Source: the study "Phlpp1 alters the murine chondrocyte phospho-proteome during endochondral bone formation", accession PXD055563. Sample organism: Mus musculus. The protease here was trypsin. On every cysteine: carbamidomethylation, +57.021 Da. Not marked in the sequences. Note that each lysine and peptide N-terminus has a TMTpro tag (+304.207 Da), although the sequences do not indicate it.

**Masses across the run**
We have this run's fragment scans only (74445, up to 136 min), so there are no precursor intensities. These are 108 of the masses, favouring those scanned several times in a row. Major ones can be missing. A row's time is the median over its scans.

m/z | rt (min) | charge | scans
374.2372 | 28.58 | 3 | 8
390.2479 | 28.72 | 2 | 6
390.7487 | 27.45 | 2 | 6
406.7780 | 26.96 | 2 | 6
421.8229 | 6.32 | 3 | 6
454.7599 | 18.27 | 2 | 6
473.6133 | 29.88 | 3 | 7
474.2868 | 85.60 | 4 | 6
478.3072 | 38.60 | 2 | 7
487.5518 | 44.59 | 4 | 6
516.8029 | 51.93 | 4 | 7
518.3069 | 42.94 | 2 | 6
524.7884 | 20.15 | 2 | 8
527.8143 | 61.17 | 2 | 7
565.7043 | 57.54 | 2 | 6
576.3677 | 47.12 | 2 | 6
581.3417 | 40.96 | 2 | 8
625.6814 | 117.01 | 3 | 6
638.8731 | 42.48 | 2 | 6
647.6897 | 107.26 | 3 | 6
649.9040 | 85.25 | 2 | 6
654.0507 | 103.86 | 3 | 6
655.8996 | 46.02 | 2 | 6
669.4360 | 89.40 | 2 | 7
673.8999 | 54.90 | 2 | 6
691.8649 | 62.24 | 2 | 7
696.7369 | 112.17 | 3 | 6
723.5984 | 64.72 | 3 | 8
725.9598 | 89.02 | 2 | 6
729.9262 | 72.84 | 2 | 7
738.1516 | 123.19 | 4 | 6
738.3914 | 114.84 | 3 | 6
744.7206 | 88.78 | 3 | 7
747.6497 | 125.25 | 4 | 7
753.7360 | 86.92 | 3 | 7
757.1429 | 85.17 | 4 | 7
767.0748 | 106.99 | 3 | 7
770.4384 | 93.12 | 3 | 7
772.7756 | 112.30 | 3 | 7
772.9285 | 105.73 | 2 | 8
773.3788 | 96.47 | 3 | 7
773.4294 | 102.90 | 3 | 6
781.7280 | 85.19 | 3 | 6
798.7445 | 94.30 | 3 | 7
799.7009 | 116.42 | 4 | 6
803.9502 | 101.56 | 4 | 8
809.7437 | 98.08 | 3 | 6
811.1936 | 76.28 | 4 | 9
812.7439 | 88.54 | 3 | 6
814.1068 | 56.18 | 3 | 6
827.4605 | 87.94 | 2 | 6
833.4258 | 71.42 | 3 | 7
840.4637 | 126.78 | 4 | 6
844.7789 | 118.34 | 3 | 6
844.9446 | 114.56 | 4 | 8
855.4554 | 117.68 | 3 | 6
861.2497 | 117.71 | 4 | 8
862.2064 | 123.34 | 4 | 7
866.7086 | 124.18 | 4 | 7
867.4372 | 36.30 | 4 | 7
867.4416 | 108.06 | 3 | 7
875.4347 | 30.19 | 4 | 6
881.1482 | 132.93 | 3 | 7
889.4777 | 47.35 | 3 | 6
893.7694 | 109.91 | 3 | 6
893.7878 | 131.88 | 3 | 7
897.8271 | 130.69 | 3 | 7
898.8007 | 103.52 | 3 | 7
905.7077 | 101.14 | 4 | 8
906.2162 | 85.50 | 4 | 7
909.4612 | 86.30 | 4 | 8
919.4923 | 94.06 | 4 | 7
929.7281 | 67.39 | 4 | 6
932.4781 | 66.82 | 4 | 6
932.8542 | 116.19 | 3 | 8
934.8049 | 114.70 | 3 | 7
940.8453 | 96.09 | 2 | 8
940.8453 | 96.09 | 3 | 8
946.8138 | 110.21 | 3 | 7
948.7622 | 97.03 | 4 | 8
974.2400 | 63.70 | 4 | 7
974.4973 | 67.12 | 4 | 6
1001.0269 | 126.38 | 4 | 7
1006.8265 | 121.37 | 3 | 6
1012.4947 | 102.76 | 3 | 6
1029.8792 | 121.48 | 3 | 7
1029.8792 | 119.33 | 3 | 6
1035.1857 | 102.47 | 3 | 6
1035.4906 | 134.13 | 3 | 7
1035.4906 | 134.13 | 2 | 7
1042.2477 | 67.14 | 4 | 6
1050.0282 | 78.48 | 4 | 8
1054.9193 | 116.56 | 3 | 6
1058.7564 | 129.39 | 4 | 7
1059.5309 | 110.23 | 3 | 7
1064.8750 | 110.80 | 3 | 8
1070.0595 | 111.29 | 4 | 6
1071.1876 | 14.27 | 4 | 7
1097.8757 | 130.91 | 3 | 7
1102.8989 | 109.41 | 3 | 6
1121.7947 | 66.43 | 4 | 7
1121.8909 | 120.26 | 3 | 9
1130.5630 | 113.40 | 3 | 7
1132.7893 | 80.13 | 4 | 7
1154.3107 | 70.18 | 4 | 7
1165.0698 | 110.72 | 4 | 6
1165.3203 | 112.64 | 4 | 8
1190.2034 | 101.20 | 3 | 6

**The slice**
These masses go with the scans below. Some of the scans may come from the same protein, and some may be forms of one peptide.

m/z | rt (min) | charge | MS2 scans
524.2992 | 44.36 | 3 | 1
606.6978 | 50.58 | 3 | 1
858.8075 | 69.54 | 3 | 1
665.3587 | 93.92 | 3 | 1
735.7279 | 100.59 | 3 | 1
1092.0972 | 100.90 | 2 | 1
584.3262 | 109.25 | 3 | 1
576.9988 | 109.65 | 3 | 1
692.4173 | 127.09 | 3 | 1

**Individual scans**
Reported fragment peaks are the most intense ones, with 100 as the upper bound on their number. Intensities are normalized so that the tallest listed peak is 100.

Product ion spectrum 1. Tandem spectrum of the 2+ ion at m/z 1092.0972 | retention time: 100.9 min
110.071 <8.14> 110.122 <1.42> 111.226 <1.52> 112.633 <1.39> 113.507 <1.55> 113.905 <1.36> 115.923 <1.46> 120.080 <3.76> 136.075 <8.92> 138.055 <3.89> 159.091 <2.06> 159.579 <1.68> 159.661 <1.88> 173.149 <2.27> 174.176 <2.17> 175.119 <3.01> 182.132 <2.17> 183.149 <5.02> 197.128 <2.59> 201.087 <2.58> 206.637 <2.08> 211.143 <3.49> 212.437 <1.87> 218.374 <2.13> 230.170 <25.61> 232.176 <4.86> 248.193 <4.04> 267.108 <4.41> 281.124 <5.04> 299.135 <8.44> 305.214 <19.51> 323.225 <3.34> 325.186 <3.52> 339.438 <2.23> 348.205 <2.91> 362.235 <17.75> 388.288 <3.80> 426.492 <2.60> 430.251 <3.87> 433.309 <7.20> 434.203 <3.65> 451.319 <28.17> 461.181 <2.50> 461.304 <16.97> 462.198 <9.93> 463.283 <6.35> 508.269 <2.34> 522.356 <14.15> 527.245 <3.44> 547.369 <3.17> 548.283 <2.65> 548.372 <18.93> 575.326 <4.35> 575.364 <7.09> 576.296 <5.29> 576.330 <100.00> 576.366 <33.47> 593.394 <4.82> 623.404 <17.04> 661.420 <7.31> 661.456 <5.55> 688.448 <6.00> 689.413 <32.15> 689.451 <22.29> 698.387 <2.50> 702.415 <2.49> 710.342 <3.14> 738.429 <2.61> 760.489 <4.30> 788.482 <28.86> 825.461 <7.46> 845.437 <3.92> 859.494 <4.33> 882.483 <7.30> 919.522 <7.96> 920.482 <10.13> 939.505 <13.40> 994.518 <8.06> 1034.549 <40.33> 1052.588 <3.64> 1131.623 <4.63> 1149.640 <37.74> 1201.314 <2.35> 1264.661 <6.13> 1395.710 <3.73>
Marked peaks:
451.319,y1
522.356,y2
623.404,y3
738.429,y4
825.461,y5
882.483,y6
939.505,y7
1052.588,y8
1149.640,y9
575.326,y9^2
1264.661,y10
1395.710,y11
362.235,b1
461.304,b2
576.330,b3
689.413,b4
788.482,b5
919.522,b6
1034.549,b7
433.309,a2
661.420,a4
760.489,a5
183.149,internal PL-CO
211.143,internal PL
325.186,internal PLGG
527.245,internal PLGGSD
305.214,cleaved tag
Match: GVDIVMDPLGGSDTAK
Confidence in the match: secure, 99%
Also possible: -
Further peaks fit a co-eluting peptide: TGLIPSNYVAEQAESIDNPLHEAAK, charge 3, m/z 1092.59; its peaks: b2 463.283, b3 576.366, y3 593.394, b4 689.451, y5 859.494

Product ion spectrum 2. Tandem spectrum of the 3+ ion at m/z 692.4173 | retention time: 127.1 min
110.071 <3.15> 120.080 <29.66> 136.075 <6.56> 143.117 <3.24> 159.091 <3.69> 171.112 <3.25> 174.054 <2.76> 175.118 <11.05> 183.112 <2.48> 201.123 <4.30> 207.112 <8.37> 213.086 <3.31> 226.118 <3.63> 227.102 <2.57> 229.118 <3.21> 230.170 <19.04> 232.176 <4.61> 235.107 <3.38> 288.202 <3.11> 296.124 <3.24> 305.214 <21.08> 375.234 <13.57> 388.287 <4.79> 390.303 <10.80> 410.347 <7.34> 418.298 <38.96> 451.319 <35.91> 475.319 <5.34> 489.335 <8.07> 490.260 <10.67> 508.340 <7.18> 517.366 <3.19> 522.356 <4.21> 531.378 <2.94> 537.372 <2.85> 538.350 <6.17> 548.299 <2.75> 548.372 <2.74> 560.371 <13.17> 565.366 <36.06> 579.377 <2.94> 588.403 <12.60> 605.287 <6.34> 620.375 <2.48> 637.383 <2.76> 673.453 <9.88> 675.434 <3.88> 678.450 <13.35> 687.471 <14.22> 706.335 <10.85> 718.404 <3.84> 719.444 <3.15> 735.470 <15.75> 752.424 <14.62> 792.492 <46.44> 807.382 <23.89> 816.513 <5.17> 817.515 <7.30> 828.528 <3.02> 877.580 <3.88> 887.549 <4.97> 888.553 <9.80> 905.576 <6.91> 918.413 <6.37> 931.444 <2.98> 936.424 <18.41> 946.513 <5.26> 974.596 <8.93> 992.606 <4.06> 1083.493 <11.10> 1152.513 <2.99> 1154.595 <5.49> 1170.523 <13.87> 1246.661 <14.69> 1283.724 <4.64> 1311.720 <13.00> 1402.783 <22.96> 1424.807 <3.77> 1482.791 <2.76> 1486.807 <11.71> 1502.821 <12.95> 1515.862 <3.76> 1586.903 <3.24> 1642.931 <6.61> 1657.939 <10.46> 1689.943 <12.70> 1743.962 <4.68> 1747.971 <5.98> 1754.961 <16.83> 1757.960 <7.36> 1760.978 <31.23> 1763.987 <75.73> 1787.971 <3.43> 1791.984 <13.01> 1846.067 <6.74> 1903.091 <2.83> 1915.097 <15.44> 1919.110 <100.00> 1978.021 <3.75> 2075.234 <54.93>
Marked peaks:
451.319,y1
538.350,y2
1402.783,y9
1515.862,y10
1586.903,y11
1657.939,y12
418.298,b1
489.335,b2
560.371,b3
673.453,b4
1311.720,b9
1424.807,b10
390.303,a1
1283.724,a9
2075.234,prec
136.075,immonium Y
305.214,cleaved tag
Match: LAALPNIYELISK with a sodium ion in place of a proton (+21.982 Da); the site is not settled
Confidence in the match: probable, 90%
Also possible: -

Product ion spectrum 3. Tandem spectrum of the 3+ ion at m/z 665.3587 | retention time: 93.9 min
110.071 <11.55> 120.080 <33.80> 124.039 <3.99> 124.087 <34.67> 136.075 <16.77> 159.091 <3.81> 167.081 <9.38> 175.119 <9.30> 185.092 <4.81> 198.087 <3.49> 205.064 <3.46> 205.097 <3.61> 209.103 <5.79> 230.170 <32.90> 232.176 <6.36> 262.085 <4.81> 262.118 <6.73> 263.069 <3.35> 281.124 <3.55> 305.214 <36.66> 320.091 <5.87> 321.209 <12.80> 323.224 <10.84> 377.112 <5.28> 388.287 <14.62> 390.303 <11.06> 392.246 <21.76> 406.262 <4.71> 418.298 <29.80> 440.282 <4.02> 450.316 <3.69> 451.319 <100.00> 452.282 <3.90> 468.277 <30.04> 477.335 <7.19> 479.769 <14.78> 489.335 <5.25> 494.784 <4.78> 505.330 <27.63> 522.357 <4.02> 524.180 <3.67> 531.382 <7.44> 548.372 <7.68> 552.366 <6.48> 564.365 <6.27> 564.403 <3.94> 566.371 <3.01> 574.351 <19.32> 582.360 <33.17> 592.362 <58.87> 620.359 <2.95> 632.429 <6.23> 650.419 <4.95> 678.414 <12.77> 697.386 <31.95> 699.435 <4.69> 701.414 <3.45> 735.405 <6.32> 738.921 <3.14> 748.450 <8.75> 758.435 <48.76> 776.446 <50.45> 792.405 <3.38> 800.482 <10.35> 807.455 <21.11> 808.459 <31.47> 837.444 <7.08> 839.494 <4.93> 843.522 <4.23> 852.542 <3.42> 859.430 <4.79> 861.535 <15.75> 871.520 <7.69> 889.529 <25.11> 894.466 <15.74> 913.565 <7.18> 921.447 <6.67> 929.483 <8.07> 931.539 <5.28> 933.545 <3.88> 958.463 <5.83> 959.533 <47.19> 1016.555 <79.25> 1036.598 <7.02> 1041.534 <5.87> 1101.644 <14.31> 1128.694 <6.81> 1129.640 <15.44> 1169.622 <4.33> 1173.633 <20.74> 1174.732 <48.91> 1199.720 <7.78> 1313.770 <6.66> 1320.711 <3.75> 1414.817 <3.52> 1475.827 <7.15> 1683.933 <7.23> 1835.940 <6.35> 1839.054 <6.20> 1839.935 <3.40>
Marked peaks:
451.319,y1
582.360,y2
697.386,y3
958.463,y6
392.246,b1
505.330,b2
592.362,b3
776.446,b5
889.529,b6
1036.598,b7
837.444,y5-CH4SO
894.466,y6-CH4SO
1041.534,y7-CH4SO
574.351,b3-H2O
758.435,b5-H2O
871.520,b6-H2O
477.335,a2
564.365,a3
748.450,a5
861.535,a6
262.085,internal GGM[Oxidation]
262.118,internal FGG
320.091,internal GM[Oxidation]D
377.112,internal GGM[Oxidation]D
120.080,immonium F
305.214,cleaved tag
Match: SISPSIFGGM[Oxidation]DMK
Confidence in the match: secure, 99%
Also possible: -

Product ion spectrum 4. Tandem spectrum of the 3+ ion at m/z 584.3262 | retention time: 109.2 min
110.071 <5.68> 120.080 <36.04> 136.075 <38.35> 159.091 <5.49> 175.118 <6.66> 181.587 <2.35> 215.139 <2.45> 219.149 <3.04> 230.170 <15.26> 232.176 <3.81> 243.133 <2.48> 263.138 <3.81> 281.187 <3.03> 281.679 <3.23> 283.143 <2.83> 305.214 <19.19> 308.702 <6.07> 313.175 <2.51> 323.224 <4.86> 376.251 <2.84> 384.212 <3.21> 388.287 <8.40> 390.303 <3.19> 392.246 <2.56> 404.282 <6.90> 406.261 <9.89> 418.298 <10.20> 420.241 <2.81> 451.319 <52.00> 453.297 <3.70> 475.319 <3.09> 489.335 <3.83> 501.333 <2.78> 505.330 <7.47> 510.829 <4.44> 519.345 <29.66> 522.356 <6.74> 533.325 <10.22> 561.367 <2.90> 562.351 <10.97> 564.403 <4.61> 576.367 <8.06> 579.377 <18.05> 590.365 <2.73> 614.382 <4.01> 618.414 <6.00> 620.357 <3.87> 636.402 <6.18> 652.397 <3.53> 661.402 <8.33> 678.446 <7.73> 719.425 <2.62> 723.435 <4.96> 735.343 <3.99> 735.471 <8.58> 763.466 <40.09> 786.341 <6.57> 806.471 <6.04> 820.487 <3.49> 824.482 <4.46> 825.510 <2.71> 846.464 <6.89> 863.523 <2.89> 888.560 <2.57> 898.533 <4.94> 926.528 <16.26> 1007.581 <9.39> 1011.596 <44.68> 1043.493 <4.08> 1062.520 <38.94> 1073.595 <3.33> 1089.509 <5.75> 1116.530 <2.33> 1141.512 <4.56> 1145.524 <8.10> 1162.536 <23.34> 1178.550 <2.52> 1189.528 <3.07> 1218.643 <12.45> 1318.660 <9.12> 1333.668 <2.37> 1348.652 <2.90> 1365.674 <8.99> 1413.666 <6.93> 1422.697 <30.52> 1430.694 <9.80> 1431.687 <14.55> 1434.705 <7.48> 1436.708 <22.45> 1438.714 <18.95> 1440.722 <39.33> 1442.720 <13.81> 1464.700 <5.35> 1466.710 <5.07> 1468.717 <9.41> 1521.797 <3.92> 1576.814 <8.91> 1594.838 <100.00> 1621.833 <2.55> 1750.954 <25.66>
Marked peaks:
451.319,y1
846.464,y4
1218.643,y7
1333.668,y8
418.298,b1
533.325,b2
620.357,b3
719.425,b4
390.303,a1
505.330,a2
1750.954,prec
120.080,immonium F
159.091,immonium W
305.214,cleaved tag
Match: IDSVWPFEK + a sodium ion in place of a proton (+21.982 Da) (site open)
Confidence in the match: uncertain, 40%
Also possible: -

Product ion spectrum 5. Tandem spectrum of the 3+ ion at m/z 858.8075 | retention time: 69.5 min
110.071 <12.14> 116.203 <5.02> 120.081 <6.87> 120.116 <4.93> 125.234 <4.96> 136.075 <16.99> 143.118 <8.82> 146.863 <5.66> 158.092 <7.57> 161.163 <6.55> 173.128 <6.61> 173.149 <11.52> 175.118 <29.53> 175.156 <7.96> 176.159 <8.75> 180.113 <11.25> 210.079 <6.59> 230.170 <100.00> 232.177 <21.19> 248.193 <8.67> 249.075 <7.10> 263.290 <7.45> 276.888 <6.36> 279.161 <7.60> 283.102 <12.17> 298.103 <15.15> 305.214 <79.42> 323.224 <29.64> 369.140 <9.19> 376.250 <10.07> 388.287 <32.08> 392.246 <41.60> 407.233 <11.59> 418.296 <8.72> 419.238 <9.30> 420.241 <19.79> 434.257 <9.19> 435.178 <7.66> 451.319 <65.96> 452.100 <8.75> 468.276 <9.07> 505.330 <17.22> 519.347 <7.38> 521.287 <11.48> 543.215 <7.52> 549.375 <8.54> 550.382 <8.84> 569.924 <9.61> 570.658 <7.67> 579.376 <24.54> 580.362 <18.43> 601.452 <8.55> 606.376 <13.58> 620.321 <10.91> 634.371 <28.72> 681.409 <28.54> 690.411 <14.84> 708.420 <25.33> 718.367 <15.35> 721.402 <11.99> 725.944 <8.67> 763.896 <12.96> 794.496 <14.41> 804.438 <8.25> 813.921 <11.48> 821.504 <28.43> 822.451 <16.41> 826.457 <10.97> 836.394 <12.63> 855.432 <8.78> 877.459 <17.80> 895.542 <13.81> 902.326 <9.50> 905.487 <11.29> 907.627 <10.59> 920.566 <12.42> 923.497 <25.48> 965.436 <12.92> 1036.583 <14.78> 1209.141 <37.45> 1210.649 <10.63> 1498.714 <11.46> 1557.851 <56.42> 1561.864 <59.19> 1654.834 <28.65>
Marked peaks:
451.319,y1
579.376,y2
708.420,y3
821.504,y4
920.566,y5
420.241,b1
620.321,b3
836.394,b5
965.436,b6
763.896,b8^2
1654.834,b9
877.459,b10^2
690.411,y3-H2O
392.246,a1
521.287,a2
305.214,cleaved tag
Match: DEASEEKEQVLEQK
Confidence in the match: secure, 99%
Also possible: -

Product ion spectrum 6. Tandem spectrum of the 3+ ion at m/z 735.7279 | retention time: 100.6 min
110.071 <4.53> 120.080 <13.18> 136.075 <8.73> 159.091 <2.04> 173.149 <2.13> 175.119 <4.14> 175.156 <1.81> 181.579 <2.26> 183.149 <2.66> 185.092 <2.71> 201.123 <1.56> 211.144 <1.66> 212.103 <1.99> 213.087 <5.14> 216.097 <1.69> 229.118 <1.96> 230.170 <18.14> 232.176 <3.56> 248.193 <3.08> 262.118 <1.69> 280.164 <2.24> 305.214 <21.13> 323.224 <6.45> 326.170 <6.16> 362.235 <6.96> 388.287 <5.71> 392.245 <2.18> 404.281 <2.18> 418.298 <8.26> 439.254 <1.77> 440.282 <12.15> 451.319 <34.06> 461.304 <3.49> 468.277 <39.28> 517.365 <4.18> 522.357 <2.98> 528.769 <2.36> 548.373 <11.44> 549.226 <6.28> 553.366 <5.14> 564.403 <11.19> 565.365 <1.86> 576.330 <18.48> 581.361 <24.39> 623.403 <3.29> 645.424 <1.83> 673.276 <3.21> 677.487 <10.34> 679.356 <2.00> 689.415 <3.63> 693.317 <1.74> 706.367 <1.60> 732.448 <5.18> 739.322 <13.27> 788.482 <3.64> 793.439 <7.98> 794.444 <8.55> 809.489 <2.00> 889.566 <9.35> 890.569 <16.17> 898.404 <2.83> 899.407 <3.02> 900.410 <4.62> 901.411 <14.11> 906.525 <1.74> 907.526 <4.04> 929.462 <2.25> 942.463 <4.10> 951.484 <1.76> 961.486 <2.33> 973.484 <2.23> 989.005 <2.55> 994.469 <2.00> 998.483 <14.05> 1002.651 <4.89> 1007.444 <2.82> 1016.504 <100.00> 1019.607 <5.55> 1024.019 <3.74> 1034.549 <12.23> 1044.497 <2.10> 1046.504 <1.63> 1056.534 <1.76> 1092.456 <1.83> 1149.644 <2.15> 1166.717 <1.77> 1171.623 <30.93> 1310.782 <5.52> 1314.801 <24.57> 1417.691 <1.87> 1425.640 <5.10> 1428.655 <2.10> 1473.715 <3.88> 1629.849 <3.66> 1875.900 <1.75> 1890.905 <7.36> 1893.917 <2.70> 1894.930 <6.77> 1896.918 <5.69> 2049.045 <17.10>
Against scan 1, this peptide measures about 21.98 Da heavier. The peaks in common include that scan's b2, b3, b4, b5, b7, y1, y2 and y3. Shifted by that mass: that scan's y7 to 961.486, y9 to 1171.623, y11 to 1417.691.
Marked peaks:
451.319,y1
522.357,y2
623.403,y3
961.486,y7
1171.623,y9
1417.691,y11
1629.849,y13
362.235,b1
461.304,b2
576.330,b3
689.415,b4
788.482,b5
1034.549,b7
305.214,cleaved tag
Match: GVDIVMDPLGGSDTAK with a sodium ion in place of a proton (+21.982 Da) (unlocalised)
Confidence in the match: probable, 90%
Also possible: -

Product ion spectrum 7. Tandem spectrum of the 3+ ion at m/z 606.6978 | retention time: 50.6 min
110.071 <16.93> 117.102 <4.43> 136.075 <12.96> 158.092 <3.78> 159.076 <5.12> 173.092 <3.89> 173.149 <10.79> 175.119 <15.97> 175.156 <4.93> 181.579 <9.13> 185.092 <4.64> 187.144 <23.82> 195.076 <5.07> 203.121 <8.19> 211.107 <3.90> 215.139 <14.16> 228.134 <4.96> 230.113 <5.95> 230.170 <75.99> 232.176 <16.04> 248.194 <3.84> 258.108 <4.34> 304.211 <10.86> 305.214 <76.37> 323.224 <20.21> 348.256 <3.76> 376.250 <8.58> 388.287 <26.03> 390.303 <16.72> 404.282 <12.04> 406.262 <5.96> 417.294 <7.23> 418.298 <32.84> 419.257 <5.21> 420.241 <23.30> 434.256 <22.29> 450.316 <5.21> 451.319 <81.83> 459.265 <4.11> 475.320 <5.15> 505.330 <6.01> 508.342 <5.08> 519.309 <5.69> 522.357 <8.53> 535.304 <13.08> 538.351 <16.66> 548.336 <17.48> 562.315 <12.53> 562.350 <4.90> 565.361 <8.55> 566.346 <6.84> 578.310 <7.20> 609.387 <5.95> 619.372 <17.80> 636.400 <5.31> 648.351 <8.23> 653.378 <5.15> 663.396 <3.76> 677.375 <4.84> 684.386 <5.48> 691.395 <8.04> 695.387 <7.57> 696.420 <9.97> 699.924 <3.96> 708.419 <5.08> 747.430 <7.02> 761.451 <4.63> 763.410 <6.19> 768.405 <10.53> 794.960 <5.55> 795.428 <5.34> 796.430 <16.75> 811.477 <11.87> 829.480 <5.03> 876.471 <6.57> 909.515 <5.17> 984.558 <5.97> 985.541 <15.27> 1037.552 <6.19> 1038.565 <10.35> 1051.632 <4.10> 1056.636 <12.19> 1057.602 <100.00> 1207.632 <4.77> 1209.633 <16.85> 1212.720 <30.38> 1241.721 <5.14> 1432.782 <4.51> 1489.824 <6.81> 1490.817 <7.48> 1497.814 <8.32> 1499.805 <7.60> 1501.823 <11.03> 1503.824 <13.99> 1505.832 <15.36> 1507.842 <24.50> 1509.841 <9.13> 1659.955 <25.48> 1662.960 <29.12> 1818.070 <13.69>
Marked peaks:
451.319,y1
566.346,y2
695.387,y3
699.924,y7^2
420.241,b1
578.310,b3
691.395,b4
562.350,b5^2
684.386,b7^2
548.336,y2-H2O
677.375,y3-H2O
663.396,a4
1818.070,prec
305.214,cleaved tag
Match: DGTLKEDK
Confidence in the match: probable, 90%
Also possible: -

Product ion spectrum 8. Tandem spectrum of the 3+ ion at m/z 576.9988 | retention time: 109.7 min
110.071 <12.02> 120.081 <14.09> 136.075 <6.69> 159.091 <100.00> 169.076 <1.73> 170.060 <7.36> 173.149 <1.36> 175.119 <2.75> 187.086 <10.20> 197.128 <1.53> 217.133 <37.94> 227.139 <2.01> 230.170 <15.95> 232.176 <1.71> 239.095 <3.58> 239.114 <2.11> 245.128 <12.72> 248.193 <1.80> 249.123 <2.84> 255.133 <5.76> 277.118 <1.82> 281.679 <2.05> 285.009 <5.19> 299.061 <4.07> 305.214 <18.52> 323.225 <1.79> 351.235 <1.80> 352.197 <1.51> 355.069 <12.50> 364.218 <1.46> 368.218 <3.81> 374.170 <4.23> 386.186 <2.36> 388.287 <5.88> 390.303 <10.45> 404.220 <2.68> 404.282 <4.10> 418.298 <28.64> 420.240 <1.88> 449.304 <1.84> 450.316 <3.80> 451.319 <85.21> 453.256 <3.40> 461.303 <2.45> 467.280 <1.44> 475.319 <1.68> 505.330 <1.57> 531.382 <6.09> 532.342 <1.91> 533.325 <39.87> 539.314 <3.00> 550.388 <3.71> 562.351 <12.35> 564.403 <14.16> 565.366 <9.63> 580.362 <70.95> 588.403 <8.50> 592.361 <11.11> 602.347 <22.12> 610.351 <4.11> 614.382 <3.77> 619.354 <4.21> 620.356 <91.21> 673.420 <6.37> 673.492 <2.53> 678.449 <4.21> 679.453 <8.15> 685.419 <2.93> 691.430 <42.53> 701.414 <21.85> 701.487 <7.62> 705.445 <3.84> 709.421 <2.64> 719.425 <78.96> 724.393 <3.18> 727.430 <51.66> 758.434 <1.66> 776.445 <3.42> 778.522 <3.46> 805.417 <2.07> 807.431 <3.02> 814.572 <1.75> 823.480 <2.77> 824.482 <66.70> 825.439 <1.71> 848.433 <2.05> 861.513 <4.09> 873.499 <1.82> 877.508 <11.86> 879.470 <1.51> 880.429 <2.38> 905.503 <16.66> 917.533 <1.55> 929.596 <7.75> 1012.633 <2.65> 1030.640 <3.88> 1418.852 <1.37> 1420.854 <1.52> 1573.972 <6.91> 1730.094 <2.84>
Marked peaks:
451.319,y1
580.362,y2
727.430,y3
364.218,y3^2
824.482,y4
418.298,b1
533.325,b2
620.356,b3
719.425,b4
905.503,b5
562.351,y2-H2O
281.679,y2-H2O^2
709.421,y3-H2O
602.347,b3-H2O
701.414,b4-H2O
390.303,a1
505.330,a2
592.361,a3
691.430,a4
877.508,a5
217.133,internal PF-CO
245.128,internal PF
249.123,internal FE-CO
277.118,internal FE
374.170,internal PFE
120.081,immonium F
159.091,immonium W
305.214,cleaved tag
Match: IDSVWPFEK
Confidence in the match: secure, 99%
Also possible: -
Further peaks fit a co-eluting peptide: ILGLLDTHLK, charge 3, m/z 577.71; its peaks: b2 531.382, y2 564.403, b3 588.403, b4 701.487, b5 814.572, y5 917.533, b6 929.596, b7 1030.640

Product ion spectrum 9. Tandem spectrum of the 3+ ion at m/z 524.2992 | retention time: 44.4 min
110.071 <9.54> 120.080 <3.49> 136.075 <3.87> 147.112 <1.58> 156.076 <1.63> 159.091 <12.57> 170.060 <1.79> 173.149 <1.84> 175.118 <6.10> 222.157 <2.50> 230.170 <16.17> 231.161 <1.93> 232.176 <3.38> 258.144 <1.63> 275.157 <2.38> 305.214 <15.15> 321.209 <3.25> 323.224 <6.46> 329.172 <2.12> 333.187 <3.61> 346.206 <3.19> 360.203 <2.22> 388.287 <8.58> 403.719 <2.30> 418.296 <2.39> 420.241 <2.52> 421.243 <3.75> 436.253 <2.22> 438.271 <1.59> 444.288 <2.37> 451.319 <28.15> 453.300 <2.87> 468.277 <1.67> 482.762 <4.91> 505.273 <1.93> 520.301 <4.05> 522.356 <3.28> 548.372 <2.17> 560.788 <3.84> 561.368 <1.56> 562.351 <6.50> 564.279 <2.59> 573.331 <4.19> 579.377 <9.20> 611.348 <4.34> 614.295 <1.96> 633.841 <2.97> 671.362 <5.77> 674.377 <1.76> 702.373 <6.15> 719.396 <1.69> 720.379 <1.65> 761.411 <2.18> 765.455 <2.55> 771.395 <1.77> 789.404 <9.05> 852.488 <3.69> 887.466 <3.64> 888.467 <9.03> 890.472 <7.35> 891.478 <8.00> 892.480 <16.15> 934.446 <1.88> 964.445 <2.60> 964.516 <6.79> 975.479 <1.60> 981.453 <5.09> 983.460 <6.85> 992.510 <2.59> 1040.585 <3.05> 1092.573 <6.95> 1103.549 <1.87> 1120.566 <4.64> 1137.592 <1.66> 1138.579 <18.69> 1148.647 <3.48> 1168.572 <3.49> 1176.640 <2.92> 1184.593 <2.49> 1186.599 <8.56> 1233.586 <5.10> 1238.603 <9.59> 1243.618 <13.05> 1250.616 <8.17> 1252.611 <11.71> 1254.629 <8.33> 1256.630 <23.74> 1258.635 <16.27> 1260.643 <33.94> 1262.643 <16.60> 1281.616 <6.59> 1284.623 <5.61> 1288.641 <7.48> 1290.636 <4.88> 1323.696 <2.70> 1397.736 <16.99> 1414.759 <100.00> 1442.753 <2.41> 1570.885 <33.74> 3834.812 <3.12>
Marked peaks:
451.319,y1
579.377,y2
765.455,y3
852.488,y4
231.161,b1^2
719.396,b3
360.203,b3^2
403.719,b4^2
992.510,b5
1120.566,b6
560.788,b6^2
561.368,y2-H2O
562.351,y2-NH3
573.331,b2-NH3
702.373,b3-NH3
789.404,b4-NH3
975.479,b5-NH3
1103.549,b6-NH3
964.516,a5
1092.573,a6
1570.885,prec
159.091,immonium W
305.214,cleaved tag
Match: REESWQK
Confidence in the match: secure, 99%
Also possible: -

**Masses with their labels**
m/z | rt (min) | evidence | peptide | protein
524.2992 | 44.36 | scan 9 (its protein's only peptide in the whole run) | REESWQK | Cert1 (rests on one peptide)
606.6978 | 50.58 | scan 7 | DGTLKEDK | Map1a
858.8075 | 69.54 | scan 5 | DEASEEKEQVLEQK | Map1a
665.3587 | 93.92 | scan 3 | SISPSIFGGM[Oxidation]DMK | Mcm5
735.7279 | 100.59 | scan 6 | GVDIVMDPLGGSDTAK plus a sodium ion in place of a proton (+21.982 Da), site not determined | Vat1
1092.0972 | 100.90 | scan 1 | GVDIVMDPLGGSDTAK | Vat1
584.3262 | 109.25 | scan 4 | IDSVWPFEK, carrying a sodium ion in place of a proton (+21.982 Da) at an undetermined site (only a guess) | Vat1, if the peptide is right
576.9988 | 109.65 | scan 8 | IDSVWPFEK | Vat1
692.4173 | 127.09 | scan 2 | LAALPNIYELISK with a sodium ion in place of a proton (+21.982 Da) (unlocalised) | Mcm5

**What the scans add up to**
- Scans 1, 6 and 8: 2 peptides of Synaptic vesicle membrane protein VAT-1 homolog (Vat1, Q62465). These scans cover residues 269-284 and 371-379 of its 406 residues. Scan 4 may belong here too.
- Scans 2 and 3: 2 peptides of DNA replication licensing factor MCM5 (Mcm5, P49718). These scans cover residues 325-350 of its 734 residues.
- Scans 5 and 7: 2 peptides of Microtubule-associated protein 1A (Map1a, Q9QYR6). These scans cover residues 1513-1526 and 1548-1555 of its 2776 residues.